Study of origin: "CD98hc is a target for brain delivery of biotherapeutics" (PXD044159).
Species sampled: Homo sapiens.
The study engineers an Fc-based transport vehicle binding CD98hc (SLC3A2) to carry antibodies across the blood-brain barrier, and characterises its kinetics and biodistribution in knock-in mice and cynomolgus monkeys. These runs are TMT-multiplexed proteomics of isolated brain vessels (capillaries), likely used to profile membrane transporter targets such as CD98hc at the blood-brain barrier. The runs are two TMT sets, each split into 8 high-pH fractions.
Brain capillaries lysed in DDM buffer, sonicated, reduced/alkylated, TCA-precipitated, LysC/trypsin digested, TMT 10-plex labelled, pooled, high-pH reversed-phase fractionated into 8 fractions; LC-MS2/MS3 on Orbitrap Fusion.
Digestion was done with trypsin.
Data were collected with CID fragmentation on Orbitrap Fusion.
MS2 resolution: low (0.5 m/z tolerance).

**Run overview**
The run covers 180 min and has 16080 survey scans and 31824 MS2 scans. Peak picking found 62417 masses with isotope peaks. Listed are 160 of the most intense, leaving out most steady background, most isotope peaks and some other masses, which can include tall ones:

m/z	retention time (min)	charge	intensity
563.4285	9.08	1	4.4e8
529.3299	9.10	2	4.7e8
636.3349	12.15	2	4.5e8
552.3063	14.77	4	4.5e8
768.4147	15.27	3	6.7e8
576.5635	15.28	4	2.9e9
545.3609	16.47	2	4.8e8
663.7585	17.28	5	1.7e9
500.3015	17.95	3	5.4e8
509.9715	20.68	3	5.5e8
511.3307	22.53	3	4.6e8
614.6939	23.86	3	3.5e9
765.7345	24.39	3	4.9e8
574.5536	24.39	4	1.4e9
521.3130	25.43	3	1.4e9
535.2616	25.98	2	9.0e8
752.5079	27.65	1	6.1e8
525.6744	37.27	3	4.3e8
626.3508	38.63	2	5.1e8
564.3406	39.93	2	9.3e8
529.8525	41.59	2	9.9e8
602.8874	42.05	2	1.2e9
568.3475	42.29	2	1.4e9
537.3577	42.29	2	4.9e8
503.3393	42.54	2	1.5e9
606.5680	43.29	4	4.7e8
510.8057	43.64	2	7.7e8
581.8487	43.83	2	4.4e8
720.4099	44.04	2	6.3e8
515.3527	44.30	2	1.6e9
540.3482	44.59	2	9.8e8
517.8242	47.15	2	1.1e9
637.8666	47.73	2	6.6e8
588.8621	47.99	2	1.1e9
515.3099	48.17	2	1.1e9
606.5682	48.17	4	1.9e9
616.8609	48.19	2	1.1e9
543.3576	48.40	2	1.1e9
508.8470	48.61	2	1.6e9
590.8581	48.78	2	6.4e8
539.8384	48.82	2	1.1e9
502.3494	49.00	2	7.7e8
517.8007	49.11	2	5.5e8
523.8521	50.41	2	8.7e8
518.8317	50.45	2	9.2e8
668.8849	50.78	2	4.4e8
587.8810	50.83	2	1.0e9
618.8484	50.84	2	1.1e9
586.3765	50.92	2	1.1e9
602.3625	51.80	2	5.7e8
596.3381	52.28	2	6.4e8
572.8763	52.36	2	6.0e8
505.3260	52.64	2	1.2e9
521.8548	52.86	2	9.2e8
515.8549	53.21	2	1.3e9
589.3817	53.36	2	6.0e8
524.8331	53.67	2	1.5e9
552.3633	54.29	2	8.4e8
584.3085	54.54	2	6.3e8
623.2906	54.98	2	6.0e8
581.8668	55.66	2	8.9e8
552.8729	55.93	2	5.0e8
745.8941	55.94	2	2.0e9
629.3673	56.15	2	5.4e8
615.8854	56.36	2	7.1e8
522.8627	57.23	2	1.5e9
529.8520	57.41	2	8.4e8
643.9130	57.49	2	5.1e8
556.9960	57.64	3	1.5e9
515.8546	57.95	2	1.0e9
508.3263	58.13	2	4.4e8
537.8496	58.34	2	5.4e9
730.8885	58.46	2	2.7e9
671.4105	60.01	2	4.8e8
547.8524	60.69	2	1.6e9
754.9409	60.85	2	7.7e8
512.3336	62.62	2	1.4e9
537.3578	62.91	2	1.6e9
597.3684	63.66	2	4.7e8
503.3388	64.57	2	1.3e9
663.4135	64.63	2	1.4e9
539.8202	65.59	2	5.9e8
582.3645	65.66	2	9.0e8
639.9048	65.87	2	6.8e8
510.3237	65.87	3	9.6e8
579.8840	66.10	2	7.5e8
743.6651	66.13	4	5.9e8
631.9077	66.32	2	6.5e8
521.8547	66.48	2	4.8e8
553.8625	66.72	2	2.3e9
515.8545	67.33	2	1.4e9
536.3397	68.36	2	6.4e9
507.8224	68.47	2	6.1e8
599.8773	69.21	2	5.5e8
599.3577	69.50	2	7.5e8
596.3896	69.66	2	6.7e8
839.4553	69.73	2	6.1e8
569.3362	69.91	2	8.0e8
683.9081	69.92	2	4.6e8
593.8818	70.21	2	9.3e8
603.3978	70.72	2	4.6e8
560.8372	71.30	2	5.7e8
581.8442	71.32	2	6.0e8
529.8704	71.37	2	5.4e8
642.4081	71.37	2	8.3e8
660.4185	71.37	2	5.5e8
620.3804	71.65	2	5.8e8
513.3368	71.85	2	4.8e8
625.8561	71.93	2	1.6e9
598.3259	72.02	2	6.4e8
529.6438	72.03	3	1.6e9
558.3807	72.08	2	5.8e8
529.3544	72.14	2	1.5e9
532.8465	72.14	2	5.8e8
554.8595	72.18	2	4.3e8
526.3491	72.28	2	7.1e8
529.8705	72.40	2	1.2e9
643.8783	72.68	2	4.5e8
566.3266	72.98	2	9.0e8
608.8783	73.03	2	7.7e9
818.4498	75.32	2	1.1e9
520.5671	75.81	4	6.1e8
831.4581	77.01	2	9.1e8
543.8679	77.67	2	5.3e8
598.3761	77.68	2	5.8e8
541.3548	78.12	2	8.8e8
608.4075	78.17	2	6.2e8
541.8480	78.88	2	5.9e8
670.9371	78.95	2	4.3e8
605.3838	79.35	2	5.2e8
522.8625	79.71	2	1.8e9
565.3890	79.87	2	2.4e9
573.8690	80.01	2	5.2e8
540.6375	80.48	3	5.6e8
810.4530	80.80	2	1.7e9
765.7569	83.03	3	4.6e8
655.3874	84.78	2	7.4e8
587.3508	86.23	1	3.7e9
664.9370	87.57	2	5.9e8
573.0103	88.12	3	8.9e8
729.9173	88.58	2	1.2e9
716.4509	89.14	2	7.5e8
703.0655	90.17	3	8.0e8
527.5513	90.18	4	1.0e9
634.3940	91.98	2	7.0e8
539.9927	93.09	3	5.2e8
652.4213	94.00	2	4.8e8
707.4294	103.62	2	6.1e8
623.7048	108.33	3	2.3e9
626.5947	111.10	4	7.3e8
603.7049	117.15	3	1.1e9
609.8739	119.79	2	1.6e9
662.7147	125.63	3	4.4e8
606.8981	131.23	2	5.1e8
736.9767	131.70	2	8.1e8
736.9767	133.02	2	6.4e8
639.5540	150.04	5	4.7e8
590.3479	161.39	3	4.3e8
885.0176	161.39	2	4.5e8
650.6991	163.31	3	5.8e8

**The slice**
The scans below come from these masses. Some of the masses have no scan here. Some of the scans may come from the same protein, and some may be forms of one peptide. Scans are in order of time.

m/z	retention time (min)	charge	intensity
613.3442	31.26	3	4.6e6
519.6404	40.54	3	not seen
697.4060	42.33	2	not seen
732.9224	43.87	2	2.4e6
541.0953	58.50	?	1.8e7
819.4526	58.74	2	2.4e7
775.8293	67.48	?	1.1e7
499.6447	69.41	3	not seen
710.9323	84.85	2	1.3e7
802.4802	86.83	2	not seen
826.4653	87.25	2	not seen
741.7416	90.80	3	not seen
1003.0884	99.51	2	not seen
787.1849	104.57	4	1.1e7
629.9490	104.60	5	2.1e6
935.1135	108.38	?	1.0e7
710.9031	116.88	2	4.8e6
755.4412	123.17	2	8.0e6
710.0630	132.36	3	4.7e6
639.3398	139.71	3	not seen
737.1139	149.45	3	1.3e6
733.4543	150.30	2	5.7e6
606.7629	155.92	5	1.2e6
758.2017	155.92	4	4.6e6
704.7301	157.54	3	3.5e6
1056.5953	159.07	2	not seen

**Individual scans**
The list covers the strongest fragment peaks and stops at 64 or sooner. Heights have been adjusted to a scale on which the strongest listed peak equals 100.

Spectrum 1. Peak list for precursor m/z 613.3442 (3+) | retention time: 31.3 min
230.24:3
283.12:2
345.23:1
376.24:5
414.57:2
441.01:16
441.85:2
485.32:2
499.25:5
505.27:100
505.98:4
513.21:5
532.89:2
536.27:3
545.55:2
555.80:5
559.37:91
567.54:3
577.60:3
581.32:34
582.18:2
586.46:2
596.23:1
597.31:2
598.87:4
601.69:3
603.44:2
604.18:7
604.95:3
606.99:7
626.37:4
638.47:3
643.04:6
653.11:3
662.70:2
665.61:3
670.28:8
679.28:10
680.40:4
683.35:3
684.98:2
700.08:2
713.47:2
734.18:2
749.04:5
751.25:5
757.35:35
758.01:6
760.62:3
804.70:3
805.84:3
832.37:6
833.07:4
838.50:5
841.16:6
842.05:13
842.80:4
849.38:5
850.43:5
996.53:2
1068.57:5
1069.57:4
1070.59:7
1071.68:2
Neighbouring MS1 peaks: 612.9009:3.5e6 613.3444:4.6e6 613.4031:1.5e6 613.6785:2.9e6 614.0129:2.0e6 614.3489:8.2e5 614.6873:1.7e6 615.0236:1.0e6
Peptide: no confident match

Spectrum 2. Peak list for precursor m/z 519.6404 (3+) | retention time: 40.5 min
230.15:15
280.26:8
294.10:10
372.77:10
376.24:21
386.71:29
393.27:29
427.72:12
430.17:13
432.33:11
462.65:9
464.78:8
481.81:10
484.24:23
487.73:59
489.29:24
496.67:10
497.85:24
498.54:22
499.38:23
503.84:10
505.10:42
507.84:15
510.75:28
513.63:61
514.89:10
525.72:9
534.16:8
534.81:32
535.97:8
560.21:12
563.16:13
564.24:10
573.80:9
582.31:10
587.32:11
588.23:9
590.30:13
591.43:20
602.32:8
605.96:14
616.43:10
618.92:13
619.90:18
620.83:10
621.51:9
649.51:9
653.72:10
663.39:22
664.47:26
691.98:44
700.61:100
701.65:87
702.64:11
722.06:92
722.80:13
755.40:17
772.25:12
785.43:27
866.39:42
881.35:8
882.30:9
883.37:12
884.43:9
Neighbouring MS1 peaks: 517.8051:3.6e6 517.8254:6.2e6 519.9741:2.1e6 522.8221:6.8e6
Peptide: [TMT6plex]-SISVRPQQLSGR, probability 0.99
From: Inter-alpha-trypsin inhibitor heavy chain H5 (ITIH5, Q86UX2)
Annotation: 432.33 y4, 560.21 y5 +Q, 785.43 y7 +PQ, 393.27 y7++, 430.17 b2 +[TMT6plex]-SI, 616.43 b4 +SV, 386.71 b5++ +R, 619.90 b9++, 663.39 b10++ +S, 691.98 b11++ +G, 489.29 a3, 499.38 b7++ or b3-H2O, 513.63 precursor-H2O+++

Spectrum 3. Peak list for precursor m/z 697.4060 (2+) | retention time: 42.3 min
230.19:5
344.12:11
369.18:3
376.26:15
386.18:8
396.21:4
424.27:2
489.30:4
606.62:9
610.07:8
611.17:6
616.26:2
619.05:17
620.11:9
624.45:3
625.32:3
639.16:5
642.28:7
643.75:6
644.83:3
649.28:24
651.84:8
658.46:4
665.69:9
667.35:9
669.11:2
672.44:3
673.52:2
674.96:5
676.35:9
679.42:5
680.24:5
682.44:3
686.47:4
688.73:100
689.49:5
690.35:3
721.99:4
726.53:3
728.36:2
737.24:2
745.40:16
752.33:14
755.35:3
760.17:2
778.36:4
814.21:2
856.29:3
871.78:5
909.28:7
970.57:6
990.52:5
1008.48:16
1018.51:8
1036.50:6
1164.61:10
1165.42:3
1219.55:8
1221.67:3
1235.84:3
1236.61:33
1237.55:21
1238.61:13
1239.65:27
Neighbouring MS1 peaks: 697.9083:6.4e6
Peptide: [TMT6plex]-RVMEC[Carbamidomethyl]LK[TMT6plex], probability 0.99
From: Vacuolar protein sorting-associated protein 35 (VPS35, Q96QK1)
Annotation: 376.26 y1 +K[TMT6plex], 489.30 y2 +L, 649.28 y3 +C[Carbamidomethyl], 778.36 y4 +E, 1008.48 y6 +VM, 386.18 b1 +[TMT6plex]-R, 616.26 b3 +VM, 745.40 b4 +E, 1018.51 b6 +C[Carbamidomethyl]L, 728.36 b4-NH3, 688.73 precursor-H2O++

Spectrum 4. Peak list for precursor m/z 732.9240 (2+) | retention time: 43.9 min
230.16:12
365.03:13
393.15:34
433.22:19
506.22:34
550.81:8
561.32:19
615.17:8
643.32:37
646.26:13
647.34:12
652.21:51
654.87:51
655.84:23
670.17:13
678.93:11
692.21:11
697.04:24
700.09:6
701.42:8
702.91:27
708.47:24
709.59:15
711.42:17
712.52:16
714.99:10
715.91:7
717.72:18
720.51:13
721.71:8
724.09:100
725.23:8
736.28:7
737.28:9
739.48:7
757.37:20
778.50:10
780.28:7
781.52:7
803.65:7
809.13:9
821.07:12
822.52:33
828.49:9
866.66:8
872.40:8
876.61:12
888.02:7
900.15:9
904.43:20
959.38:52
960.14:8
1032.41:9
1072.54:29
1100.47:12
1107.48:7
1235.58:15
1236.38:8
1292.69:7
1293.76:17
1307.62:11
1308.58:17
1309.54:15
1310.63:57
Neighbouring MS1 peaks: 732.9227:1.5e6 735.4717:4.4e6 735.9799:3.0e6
Peptide: [TMT6plex]-YLHNFQGK[TMT6plex], probability 0.99
From: Histone acetyltransferase KAT7 (KAT7, O95251)
Annotation: 433.22 y2 +GK[TMT6plex], 561.32 y3 +Q, 708.47 y4 +F, 822.52 y5 +N, 959.38 y6 +H, 1072.54 y7 +L, 393.15 b1 +[TMT6plex]-Y, 506.22 b2 +L, 643.32 b3 +H, 757.37 b4 +N, 904.43 b5 +F, 1032.41 b6 +Q, 739.48 b4-H2O, 724.09 precursor-H2O++

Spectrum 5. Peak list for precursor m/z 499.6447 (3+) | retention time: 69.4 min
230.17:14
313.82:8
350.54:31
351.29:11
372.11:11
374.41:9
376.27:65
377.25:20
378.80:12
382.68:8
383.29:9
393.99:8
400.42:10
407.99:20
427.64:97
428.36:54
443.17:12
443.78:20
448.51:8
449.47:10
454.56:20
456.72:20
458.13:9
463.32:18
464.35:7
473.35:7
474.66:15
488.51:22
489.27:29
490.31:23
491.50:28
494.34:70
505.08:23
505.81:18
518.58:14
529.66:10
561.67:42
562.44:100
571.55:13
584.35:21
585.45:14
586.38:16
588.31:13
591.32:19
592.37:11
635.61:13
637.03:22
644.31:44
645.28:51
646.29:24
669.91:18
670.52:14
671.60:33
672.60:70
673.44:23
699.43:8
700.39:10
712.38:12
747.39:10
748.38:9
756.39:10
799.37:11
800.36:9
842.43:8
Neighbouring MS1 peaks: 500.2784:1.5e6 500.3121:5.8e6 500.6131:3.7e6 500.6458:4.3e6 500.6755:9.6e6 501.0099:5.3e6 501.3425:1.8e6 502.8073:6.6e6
Peptide: [TMT6plex]-GAGTQPGPLLK[TMT6plex], probability 0.99
From: Inter-alpha-trypsin inhibitor heavy chain H5 (ITIH5, Q86UX2)
Annotation: 376.27 y1 +K[TMT6plex], 489.27 y2 +L, 699.43 y4 +PL, 350.54 y4++, 756.39 y5 +G, 378.80 y5++, 427.64 y6++ +P, 491.50 y7++ +Q, 644.31 b5, 448.51 b8++ +PGP, 505.08 b9++ +L, 561.67 b10++ +L, 584.35 y3-H2O, 313.82 b5-H2O++, 377.25 y1 isotope

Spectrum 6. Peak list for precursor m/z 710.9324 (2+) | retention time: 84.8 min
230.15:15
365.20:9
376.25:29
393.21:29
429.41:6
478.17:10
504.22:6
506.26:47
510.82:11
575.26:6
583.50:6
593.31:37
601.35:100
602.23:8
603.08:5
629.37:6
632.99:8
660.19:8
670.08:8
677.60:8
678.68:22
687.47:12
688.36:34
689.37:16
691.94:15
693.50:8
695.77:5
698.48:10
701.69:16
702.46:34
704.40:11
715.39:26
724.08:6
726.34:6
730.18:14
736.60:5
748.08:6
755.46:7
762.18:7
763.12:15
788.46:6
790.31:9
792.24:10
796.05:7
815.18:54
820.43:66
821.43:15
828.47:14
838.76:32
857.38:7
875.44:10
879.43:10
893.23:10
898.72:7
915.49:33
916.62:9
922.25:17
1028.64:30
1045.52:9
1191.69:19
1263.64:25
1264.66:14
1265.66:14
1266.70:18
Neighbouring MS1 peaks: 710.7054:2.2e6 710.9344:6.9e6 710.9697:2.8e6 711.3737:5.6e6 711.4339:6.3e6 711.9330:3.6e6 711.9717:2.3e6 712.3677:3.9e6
Peptide: [TMT6plex]-YLSINPQK[TMT6plex], probability 0.99
From: Beta-centractin (ACTR1B, P42025) (or a close relative)
Annotation: 376.25 y1 +K[TMT6plex], 504.22 y2 +Q, 601.35 y3 +P, 715.39 y4 +N, 828.47 y5 +I, 915.49 y6 +S, 1028.64 y7 +L, 393.21 b1 +[TMT6plex]-Y, 506.26 b2 +L, 593.31 b3 +S, 820.43 b5 +IN, 1045.52 b7 +PQ, 575.26 b3-H2O, 688.36 b4-H2O, 365.20 a1, 478.17 a2, 602.23 y3 isotope, 689.37 b4-H2O isotope, 821.43 b5 isotope, 916.62 y6 isotope

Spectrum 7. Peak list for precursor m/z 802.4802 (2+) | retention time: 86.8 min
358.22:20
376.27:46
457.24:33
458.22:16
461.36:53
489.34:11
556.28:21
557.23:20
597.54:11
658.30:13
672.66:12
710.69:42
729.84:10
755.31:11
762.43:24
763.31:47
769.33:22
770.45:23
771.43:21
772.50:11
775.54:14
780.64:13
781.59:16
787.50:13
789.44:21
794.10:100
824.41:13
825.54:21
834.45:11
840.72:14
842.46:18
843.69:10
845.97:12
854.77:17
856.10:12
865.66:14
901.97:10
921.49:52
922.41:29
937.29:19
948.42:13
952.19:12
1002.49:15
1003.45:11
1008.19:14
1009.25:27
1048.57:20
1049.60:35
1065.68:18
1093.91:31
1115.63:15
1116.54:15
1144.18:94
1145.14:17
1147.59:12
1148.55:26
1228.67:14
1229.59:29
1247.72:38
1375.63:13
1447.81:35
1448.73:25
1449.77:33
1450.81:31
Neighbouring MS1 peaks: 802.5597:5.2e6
Peptide: [TMT6plex]-QVVTNAC[Carbamidomethyl]LIK[TMT6plex], probability 0.99
From: Protein arginine N-methyltransferase 8 (PRMT8, Q9NR22)
Annotation: 376.27 y1 +K[TMT6plex], 489.34 y2 +I, 762.43 y4 +C[Carbamidomethyl]L, 1048.57 y7 +TNA, 1147.59 y8 +V, 358.22 b1 +[TMT6plex]-Q, 457.24 b2 +V, 556.28 b3 +V, 842.46 b6 +TNA, 1002.49 b7 +C[Carbamidomethyl], 1115.63 b8 +L, 1228.67 b9 +I, 824.41 b6-H2O, 1003.45 b7 isotope

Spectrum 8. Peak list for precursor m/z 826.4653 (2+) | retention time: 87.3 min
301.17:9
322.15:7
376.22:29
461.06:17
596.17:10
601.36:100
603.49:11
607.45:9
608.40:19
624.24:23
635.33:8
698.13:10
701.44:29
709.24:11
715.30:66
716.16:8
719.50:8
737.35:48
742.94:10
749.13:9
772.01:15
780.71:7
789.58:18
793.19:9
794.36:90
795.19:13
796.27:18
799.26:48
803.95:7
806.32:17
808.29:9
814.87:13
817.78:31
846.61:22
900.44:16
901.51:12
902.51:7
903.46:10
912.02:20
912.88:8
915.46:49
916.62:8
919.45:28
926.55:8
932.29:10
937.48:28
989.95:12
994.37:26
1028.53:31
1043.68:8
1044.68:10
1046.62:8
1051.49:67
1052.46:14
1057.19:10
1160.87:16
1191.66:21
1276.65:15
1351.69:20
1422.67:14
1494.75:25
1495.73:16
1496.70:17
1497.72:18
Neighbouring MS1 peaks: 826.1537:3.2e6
Relative to scan 6, this peptide measures about 231.07 Da heavier. Shared peaks include scan 6's y1, y3, y4, y6 and y7. Moved by the same mass: that scan's b1 to 624.24 (b3 here), b2 to 737.35 (b4 here), b5 to 1051.49 (b7 here), b7 to 1276.65 (b9 here).
Peptide: [TMT6plex]-AC[Carbamidomethyl]YLSINPQK[TMT6plex], probability 0.99
From: Beta-centractin (ACTR1B, P42025) (or a close relative)
Annotation: 376.22 y1 +K[TMT6plex], 601.36 y3 +PQ, 715.30 y4 +N, 915.46 y6 +SI, 1028.53 y7 +L, 1191.66 y8 +Y, 1351.69 y9 +C[Carbamidomethyl], 301.17 b1 +[TMT6plex]-A, 461.06 b2 +C[Carbamidomethyl], 624.24 b3 +Y, 737.35 b4 +L, 937.48 b6 +SI, 1051.49 b7 +N, 1276.65 b9 +PQ, 806.32 b5-H2O, 919.45 b6-H2O, 596.17 a3, 817.78 precursor-H2O++, 716.16 y4 isotope, 916.62 y6 isotope, 1052.46 b7 isotope

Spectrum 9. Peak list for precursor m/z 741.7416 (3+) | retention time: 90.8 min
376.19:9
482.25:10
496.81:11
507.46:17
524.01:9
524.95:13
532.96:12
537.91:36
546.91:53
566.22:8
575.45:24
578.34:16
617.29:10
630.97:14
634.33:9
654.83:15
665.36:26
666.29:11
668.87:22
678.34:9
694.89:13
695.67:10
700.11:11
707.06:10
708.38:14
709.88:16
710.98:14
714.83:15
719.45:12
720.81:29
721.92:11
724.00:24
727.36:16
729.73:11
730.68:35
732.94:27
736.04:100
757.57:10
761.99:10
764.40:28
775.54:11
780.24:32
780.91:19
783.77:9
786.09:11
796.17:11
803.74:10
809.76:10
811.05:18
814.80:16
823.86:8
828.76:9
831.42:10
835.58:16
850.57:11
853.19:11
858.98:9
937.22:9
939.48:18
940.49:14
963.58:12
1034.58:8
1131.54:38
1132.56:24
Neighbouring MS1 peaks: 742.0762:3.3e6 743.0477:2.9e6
Peptide: [TMT6plex]-C[Carbamidomethyl]VVHIH[Oxidation]TPAGAAVSAMK[TMT6plex], probability 0.40 or [TMT6plex]-C[Carbamidomethyl]VVH[Oxidation]IHTPAGAAVSAMK[TMT6plex], probability 0.30 or other, probability 0.30
The fragments leave the site open.
From: Alpha-adducin (ADD1, P35611), if the peptide is right
Annotation under the best match: 376.19 y1 +K[TMT6plex], 507.46 y2 +M, 578.34 y3 +A, 665.36 y4 +S, 764.40 y5 +V, 835.58 y6 +A, 963.58 y8 +GA, 482.25 y8++, 1034.58 y9 +A, 1131.54 y10 +P, 566.22 y10++, 546.91 b7++, 630.97 b9++ +PA, 694.89 b11++ +GA, 730.68 b12++ +A, 780.24 b13++ +V, 858.98 b15++ or y15-H2O++, 736.04 precursor-H2O+++, 666.29 y4 isotope, 1132.56 y10 isotope

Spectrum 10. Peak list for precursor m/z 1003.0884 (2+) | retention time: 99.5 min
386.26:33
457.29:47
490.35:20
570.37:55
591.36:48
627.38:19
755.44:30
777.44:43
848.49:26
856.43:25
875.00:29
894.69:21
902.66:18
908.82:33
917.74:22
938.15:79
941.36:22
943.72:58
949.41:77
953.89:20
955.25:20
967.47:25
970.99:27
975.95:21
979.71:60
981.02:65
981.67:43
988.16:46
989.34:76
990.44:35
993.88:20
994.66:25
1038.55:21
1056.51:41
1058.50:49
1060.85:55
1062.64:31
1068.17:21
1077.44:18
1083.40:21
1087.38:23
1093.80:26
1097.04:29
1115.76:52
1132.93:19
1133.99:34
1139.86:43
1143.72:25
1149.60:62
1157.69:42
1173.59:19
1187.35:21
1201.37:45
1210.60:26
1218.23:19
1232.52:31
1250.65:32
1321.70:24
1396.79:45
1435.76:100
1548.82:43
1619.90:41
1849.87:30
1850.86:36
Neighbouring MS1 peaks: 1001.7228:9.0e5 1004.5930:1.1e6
Peptide: [TMT6plex]-GVAIGQTSLTASVTNK[TMT6plex], probability 0.99
From: Nuclear pore membrane glycoprotein 210 (NUP210, Q8TEM1)
Annotation: 490.35 y2 +NK[TMT6plex], 591.36 y3 +T, 777.44 y5 +SV, 848.49 y6 +A, 949.41 y7 +T, 1062.64 y8 +L, 1149.60 y9 +S, 1250.65 y10 +T, 1435.76 y12 +GQ, 1548.82 y13 +I, 1619.90 y14 +A, 386.26 b2 +[TMT6plex]-GV, 457.29 b3 +A, 570.37 b4 +I, 627.38 b5 +G, 755.44 b6 +Q, 856.43 b7 +T, 1056.51 b9 +SL, 1157.69 b10 +T, 1038.55 b9-H2O, 1210.60 b11-H2O, 1396.79 b13-H2O, 993.88 precursor-H2O++

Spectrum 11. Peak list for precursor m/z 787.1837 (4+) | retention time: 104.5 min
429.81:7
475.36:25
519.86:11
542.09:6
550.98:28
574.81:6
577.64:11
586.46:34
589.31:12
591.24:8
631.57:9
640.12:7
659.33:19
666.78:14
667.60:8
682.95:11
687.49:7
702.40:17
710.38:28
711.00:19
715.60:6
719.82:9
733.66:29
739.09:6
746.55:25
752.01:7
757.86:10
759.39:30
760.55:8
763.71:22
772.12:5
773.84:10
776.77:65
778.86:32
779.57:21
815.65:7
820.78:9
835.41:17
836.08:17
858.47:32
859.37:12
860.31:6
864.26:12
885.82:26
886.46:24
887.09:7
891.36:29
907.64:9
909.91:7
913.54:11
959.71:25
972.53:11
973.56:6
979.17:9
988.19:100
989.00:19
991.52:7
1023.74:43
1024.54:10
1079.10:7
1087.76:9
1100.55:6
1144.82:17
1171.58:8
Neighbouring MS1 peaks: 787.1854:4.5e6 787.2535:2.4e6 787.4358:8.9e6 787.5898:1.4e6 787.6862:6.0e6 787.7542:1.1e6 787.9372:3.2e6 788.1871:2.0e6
Peptide: [TMT6plex]-GSTNLGVNQAGFTLHSAIYAARPDVK[TMT6plex], probability 0.99
From: Alpha-adducin (ADD1, P35611)
Annotation: 475.36 y2 +VK[TMT6plex], 687.49 y4 +PD, 574.81 y8++, 631.57 y9++ +I, 710.38 y11++ +SA, 778.86 y12++ +H, 835.41 y13++ +L, 959.71 y15++ +FT, 988.19 y16++ +G, 659.33 y16+++, 1023.74 y17++ +A, 1087.76 y18++ +Q, 1144.82 y19++ +N, 763.71 y19+++, 589.31 b4, 702.40 b5 +L, 759.39 b6 +G, 858.47 b7 +V, 972.53 b8 +N, 1100.55 b9 +Q, 1171.58 b10 +A, 586.46 b10++, 739.09 b13++ +GFT, 864.26 b15++ +LH, 907.64 b16++ +S, 820.78 b22+++, 979.17 y16-H2O++, 891.36 y23+++ or b24+++, 760.55 b6 isotope, 859.37 b7 isotope, 973.56 b8 isotope

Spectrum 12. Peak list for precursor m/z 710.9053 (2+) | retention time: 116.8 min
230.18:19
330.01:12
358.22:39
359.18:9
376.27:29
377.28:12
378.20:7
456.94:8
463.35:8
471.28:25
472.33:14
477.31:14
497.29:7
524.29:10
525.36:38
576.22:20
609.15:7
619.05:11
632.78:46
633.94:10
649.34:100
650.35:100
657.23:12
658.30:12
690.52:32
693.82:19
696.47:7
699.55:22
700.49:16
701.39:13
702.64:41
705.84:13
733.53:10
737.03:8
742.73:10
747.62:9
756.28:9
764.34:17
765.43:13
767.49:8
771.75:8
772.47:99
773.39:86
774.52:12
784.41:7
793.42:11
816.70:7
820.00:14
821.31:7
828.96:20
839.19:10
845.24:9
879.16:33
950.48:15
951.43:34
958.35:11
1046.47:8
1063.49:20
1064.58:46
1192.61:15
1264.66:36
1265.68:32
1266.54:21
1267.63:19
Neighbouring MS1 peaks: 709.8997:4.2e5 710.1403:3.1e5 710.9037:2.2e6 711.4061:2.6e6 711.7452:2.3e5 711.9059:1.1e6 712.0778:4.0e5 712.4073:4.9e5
Peptide: [TMT6plex]-QLWDWSK[TMT6plex], probability 0.99
From: Insulin receptor (INSR, P06213)
Annotation: 376.27 y1 +K[TMT6plex], 463.35 y2 +S, 649.34 y3 +W, 764.34 y4 +D, 950.48 y5 +W, 1063.49 y6 +L, 358.22 b1 +[TMT6plex]-Q, 471.28 b2 +L, 657.23 b3 +W, 772.47 b4 +D, 958.35 b5 +W

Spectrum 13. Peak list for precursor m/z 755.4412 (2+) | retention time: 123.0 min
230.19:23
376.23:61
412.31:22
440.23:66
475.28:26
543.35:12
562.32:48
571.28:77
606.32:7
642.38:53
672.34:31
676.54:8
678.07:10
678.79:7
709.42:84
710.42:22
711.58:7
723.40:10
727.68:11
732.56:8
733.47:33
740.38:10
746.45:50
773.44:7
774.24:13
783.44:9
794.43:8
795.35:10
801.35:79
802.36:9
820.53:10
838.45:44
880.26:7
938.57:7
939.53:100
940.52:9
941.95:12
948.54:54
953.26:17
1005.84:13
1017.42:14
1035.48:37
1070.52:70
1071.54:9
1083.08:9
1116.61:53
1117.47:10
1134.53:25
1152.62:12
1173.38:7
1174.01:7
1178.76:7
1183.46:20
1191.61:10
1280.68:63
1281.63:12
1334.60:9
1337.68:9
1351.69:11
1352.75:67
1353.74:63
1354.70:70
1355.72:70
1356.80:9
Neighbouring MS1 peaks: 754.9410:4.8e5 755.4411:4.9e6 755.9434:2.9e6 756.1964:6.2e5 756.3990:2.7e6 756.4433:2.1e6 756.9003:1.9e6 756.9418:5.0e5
Peptide: [TMT6plex]-PLMTEFSVK[TMT6plex], probability 0.99
From: Inter-alpha-trypsin inhibitor heavy chain H5 (ITIH5, Q86UX2)
Annotation: 376.23 y1 +K[TMT6plex], 475.28 y2 +V, 562.32 y3 +S, 709.42 y4 +F, 838.45 y5 +E, 939.53 y6 +T, 1070.52 y7 +M, 1183.46 y8 +L, 440.23 b2 +[TMT6plex]-PL, 571.28 b3 +M, 672.34 b4 +T, 801.35 b5 +E, 948.54 b6 +F, 1035.48 b7 +S, 1134.53 b8 +V, 783.44 b5-H2O, 1017.42 b7-H2O, 412.31 a2, 543.35 a3, 773.44 a5, 746.45 precursor-H2O++, 710.42 y4 isotope, 802.36 b5 isotope, 940.52 y6 isotope, 1071.54 y7 isotope

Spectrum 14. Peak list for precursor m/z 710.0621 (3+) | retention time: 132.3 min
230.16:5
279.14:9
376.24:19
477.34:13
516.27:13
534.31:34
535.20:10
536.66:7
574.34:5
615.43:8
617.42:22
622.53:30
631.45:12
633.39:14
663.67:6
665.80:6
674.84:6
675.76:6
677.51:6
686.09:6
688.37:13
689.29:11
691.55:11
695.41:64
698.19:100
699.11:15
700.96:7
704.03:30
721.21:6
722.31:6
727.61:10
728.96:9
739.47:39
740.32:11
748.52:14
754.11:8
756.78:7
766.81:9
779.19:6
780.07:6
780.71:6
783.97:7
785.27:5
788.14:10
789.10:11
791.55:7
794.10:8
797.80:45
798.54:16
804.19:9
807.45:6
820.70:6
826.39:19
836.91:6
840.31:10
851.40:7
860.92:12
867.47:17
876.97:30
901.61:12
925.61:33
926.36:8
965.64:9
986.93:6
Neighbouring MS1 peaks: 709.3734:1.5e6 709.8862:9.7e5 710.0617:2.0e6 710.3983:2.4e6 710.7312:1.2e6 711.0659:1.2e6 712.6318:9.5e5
Peptide: [TMT6plex]-NVVFVLDSSASM[Oxidation]VGTK[TMT6plex], probability 0.99
From: Inter-alpha-trypsin inhibitor heavy chain H5 (ITIH5, Q86UX2)
Annotation: 376.24 y1 +K[TMT6plex], 477.34 y2 +T, 534.31 y3 +G, 633.39 y4 +V, 867.47 y6 +SM[Oxidation], 794.10 y13++, 901.61 b6, 631.45 b10++, 674.84 b11++ +S, 748.52 b12++ +M[Oxidation], 797.80 b13++ +V, 826.39 b14++ +G, 876.97 b15++ +T, 516.27 y3-H2O, 615.43 y4-H2O, 622.53 b10-H2O++, 665.80 b11-H2O++, 739.47 b12-H2O++, 789.10 b13-H2O++, 704.03 precursor-H2O+++, 535.20 y3 isotope

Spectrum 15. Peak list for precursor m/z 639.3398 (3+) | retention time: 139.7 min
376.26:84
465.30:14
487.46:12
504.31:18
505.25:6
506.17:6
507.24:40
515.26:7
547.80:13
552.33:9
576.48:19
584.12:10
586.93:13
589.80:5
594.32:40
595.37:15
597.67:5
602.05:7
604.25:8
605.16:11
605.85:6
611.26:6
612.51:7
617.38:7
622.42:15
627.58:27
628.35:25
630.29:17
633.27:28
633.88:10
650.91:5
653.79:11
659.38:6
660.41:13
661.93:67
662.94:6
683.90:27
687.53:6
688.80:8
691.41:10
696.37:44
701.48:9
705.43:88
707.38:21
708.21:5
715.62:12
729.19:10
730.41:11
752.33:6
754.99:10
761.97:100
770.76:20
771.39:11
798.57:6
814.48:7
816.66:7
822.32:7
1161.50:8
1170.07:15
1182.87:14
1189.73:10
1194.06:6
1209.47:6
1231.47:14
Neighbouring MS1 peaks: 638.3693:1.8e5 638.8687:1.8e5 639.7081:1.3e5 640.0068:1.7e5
Peptide: [TMT6plex]-NNLSASMFDLSMK[TMT6plex], probability 0.99
From: Rab11 family-interacting protein 5 (RAB11FIP5, Q9BXF6)
Annotation: 376.26 y1 +K[TMT6plex], 507.24 y2 +M, 594.32 y3 +S, 707.38 y4 +L, 822.32 y5 +D, 729.19 b5, 547.80 b8++ +SMF, 1209.47 b9 +D, 605.16 b9++, 661.93 b10++ +L, 705.43 b11++ +S, 770.76 b12++ +M, 465.30 b7-H2O++, 696.37 b11-H2O++, 761.97 b12-H2O++, 630.29 y9++ or a4, 595.37 y3 isotope, 708.21 y4 isotope

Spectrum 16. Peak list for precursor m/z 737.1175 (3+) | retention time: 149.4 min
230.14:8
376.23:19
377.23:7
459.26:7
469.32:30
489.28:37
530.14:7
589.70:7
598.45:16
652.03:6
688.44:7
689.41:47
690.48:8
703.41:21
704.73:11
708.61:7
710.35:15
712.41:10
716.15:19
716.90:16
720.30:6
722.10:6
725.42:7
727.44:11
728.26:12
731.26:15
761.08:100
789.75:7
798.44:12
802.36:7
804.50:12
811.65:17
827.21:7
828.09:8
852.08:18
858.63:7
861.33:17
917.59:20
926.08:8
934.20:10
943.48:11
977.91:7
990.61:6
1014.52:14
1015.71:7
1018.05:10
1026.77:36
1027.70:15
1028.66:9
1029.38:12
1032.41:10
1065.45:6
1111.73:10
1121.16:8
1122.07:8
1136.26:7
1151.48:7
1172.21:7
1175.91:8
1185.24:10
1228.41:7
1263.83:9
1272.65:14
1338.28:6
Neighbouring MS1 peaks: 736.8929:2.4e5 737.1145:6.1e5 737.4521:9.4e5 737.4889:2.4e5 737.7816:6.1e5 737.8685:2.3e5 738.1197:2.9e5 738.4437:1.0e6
Peptide: [TMT6plex]-LIIRPDSGNPLDTVLK[TMT6plex], probability 0.99
From: Nicotinamide phosphoribosyltransferase (NAMPT, P43490)
Annotation: 376.23 y1 +K[TMT6plex], 489.28 y2 +L, 689.41 y4 +TV, 459.26 y6++ +LD, 1014.52 y7 +P, 1272.65 y10 +SGN, 934.20 y15++, 725.42 b4, 469.32 b6++ +PD, 598.45 b9++ +SGN, 703.41 b11++ +PL, 761.08 b12++ +D, 811.65 b13++ +T, 861.33 b14++ +V, 802.36 b13-H2O++, 852.08 b14-H2O++, 804.50 y5 or b5-H2O, 917.59 y6 or b15++, 731.26 precursor-H2O+++, 377.23 y1 isotope, 690.48 y4 isotope, 1015.71 y7 isotope

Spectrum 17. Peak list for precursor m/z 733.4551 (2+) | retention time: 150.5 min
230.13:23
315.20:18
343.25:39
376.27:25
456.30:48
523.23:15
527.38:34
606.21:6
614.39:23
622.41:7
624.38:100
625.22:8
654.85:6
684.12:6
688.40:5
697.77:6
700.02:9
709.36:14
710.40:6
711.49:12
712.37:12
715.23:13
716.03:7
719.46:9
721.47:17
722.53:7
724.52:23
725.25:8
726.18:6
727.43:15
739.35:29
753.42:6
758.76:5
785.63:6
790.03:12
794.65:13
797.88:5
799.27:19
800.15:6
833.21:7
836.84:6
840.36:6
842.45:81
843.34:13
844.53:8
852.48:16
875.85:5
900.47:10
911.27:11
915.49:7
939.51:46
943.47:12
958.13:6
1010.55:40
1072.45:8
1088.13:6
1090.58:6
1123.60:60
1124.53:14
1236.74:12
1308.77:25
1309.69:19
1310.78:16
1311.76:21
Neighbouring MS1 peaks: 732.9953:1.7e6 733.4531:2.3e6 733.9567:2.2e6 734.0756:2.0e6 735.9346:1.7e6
Peptide: [TMT6plex]-ILASLDTFK[TMT6plex], probability 0.99
From: Beta-centractin (ACTR1B, P42025) (or a close relative)
Annotation: 376.27 y1 +K[TMT6plex], 523.23 y2 +F, 624.38 y3 +T, 739.35 y4 +D, 852.48 y5 +L, 939.51 y6 +S, 1010.55 y7 +A, 1123.60 y8 +L, 343.25 b1 +[TMT6plex]-I, 456.30 b2 +L, 527.38 b3 +A, 614.39 b4 +S, 727.43 b5 +L, 842.45 b6 +D, 943.47 b7 +T, 1090.58 b8 +F, 721.47 y4-H2O, 709.36 b5-H2O, 315.20 a1, 915.49 a7, 724.52 precursor-H2O++, 625.22 y3 isotope, 710.40 b5-H2O isotope, 722.53 y4-H2O isotope, 843.34 b6 isotope, 1124.53 y8 isotope

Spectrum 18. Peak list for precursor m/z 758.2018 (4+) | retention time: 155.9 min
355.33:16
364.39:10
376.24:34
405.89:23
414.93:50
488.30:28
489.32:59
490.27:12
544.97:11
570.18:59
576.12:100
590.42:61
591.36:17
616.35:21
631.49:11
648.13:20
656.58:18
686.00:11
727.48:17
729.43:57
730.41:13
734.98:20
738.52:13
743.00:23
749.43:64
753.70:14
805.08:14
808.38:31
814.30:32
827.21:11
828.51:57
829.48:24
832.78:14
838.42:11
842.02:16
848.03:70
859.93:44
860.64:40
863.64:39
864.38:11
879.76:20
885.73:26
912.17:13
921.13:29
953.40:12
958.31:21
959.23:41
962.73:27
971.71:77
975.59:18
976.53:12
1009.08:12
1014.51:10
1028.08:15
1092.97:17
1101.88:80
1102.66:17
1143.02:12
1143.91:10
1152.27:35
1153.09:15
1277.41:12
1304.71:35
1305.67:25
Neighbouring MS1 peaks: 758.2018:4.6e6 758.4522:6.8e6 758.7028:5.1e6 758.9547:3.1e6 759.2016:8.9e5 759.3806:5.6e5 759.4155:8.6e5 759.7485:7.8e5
Peptide: [TMT6plex]-SVSLIVFLTDGK[TMT6plex]PTVGETHTLK[TMT6plex], probability 0.99
From: Inter-alpha-trypsin inhibitor heavy chain H5 (ITIH5, Q86UX2)
Annotation: 376.24 y1 +K[TMT6plex], 489.32 y2 +L, 590.42 y3 +T, 727.48 y4 +H, 364.39 y4++, 1014.51 y7 +GET, 656.58 y10++ +PTV, 863.64 y12++ +GK[TMT6plex], 576.12 y12+++, 921.13 y13++ +D, 971.71 y14++ +T, 686.00 y15+++ +L, 616.35 b4, 729.43 b5 +I, 975.59 b7 +VF, 1304.71 b10 +LTD, 859.93 b12++ +GK[TMT6plex], 959.23 b14++ +PT, 1009.08 b15++ +V, 1152.27 b18++ +GET, 814.30 b19+++ +H, 848.03 b20+++ +T, 885.73 b21+++ +L, 912.17 y13-H2O++, 414.93 y5++ or b6++, 828.51 y5 or b6, 1028.08 y15++ or b16-H2O++, 1101.88 y16++ or b17++, 753.70 precursor-H2O++++, 490.27 y2 isotope, 591.36 y3 isotope, 730.41 b5 isotope, 976.53 b7 isotope, 1305.67 b10 isotope

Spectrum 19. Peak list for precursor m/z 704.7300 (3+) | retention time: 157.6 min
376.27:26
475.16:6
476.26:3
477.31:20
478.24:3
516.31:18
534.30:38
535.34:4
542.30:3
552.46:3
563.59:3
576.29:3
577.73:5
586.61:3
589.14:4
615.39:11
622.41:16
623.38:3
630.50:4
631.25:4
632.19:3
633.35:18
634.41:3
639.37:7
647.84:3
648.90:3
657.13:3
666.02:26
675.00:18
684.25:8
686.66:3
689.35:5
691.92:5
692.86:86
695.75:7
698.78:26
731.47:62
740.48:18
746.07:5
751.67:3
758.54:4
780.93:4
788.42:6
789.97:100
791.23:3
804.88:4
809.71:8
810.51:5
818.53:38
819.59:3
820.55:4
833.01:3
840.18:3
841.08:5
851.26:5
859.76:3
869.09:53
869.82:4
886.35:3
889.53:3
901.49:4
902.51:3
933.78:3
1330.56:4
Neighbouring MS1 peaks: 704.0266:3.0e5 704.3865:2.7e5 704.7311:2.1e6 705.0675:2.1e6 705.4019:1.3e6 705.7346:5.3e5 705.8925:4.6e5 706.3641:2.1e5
Compared with scan 14, this peptide measures about 16.00 Da lighter. Shared peaks include scan 14's b6, b11++, y1, y2, y3 and y4. Shifted by that mass, divided by the ion's charge: that scan's b12++ to 740.48, b13++ to 789.97, b14++ to 818.53, b15++ to 869.09.
Peptide: [TMT6plex]-NVVFVLDSSASMVGTK[TMT6plex], probability 0.99
From: Inter-alpha-trypsin inhibitor heavy chain H5 (ITIH5, Q86UX2)
Annotation: 376.27 y1 +K[TMT6plex], 477.31 y2 +T, 534.30 y3 +G, 633.35 y4 +V, 542.30 b3 +[TMT6plex]-NVV, 689.35 b4 +F, 788.42 b5 +V, 901.49 b6 +L, 552.46 b8++ +DS, 675.00 b11++ +SAS, 740.48 b12++ +M, 789.97 b13++ +V, 818.53 b14++ +G, 869.09 b15++ +T, 516.31 y3-H2O, 615.39 y4-H2O, 622.41 b10-H2O++, 666.02 b11-H2O++, 731.47 b12-H2O++, 698.78 precursor-H2O+++, 478.24 y2 isotope, 535.34 y3 isotope, 634.41 y4 isotope

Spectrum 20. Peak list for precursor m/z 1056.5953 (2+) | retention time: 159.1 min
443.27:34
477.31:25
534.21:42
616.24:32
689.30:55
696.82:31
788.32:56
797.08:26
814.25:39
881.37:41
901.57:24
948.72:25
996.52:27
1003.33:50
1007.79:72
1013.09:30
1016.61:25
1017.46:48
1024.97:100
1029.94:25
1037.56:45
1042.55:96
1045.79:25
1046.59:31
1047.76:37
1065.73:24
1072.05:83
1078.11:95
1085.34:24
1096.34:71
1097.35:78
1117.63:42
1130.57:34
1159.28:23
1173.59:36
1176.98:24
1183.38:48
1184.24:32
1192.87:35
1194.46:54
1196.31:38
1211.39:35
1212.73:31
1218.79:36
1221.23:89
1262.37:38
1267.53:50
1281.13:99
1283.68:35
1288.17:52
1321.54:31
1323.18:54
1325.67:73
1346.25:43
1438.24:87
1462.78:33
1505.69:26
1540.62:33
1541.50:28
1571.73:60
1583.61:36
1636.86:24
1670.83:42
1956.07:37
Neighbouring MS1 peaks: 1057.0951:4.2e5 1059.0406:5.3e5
The same neutral mass as scan 19, in a different charge state. The peaks in common include scan 19's b4, b5, b6, y2 and y3.
Peptide: [TMT6plex]-NVVFVLDSSASMVGTK[TMT6plex], probability 0.90
From: Inter-alpha-trypsin inhibitor heavy chain H5 (ITIH5, Q86UX2)
Annotation: 477.31 y2 +TK[TMT6plex], 534.21 y3 +G, 1096.34 y9, 1211.39 y10 +D, 443.27 b2 +[TMT6plex]-NV, 689.30 b4 +VF, 788.32 b5 +V, 901.57 b6 +L, 1016.61 b7 +D, 1085.34 b8-H2O, 1047.76 precursor-H2O++

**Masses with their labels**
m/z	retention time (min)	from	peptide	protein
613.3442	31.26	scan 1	unknown	-
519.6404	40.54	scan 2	[TMT6plex]-SISVRPQQLSGR	ITIH5
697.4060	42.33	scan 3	[TMT6plex]-RVMEC[Carbamidomethyl]LK[TMT6plex]	VPS35
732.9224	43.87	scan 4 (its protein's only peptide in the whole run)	[TMT6plex]-YLHNFQGK[TMT6plex]	KAT7 (rests on one peptide)
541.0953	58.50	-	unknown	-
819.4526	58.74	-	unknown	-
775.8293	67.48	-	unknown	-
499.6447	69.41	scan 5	[TMT6plex]-GAGTQPGPLLK[TMT6plex]	ITIH5
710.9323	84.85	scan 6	[TMT6plex]-YLSINPQK[TMT6plex]	ACTR1B (or a close relative)
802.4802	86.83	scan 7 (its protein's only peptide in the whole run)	[TMT6plex]-QVVTNAC[Carbamidomethyl]LIK[TMT6plex]	PRMT8 (rests on one peptide)
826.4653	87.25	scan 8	[TMT6plex]-AC[Carbamidomethyl]YLSINPQK[TMT6plex]	ACTR1B (or a close relative)
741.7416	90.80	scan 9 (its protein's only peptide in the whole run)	[TMT6plex]-C[Carbamidomethyl]VVHIH[Oxidation]TPAGAAVSAMK[TMT6plex] (only a guess)	ADD1, if the peptide is right (rests on one peptide)
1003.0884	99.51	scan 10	[TMT6plex]-GVAIGQTSLTASVTNK[TMT6plex]	NUP210
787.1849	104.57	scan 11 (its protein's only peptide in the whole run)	[TMT6plex]-GSTNLGVNQAGFTLHSAIYAARPDVK[TMT6plex]	ADD1 (rests on one peptide)
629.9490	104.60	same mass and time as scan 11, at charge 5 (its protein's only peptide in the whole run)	[TMT6plex]-GSTNLGVNQAGFTLHSAIYAARPDVK[TMT6plex]	ADD1 (rests on one peptide)
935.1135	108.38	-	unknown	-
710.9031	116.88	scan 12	[TMT6plex]-QLWDWSK[TMT6plex]	INSR
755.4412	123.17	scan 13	[TMT6plex]-PLMTEFSVK[TMT6plex]	ITIH5
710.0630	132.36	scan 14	[TMT6plex]-NVVFVLDSSASM[Oxidation]VGTK[TMT6plex]	ITIH5
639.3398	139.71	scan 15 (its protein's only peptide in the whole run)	[TMT6plex]-NNLSASMFDLSMK[TMT6plex]	RAB11FIP5 (rests on one peptide)
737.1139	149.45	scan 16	[TMT6plex]-LIIRPDSGNPLDTVLK[TMT6plex]	NAMPT
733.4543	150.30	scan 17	[TMT6plex]-ILASLDTFK[TMT6plex]	ACTR1B (or a close relative)
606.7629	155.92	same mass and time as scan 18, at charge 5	[TMT6plex]-SVSLIVFLTDGK[TMT6plex]PTVGETHTLK[TMT6plex]	ITIH5
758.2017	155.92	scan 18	[TMT6plex]-SVSLIVFLTDGK[TMT6plex]PTVGETHTLK[TMT6plex]	ITIH5
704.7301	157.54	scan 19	[TMT6plex]-NVVFVLDSSASMVGTK[TMT6plex]	ITIH5
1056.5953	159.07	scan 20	[TMT6plex]-NVVFVLDSSASMVGTK[TMT6plex]	ITIH5

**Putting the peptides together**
- Scans 2, 5, 13, 14, 18, 19 and 20: 5 peptides of Inter-alpha-trypsin inhibitor heavy chain H5 (ITIH5, Q86UX2). These scans cover residues 49-57, 173-184, 295-310, 397-418 and 654-664 of its 942 residues.
- Scans 6, 8 and 17: 3 peptides of Beta-centractin (ACTR1B, P42025). These scans cover residues 221-230 and 346-354 of its 376 residues. Each could also come from a close relative.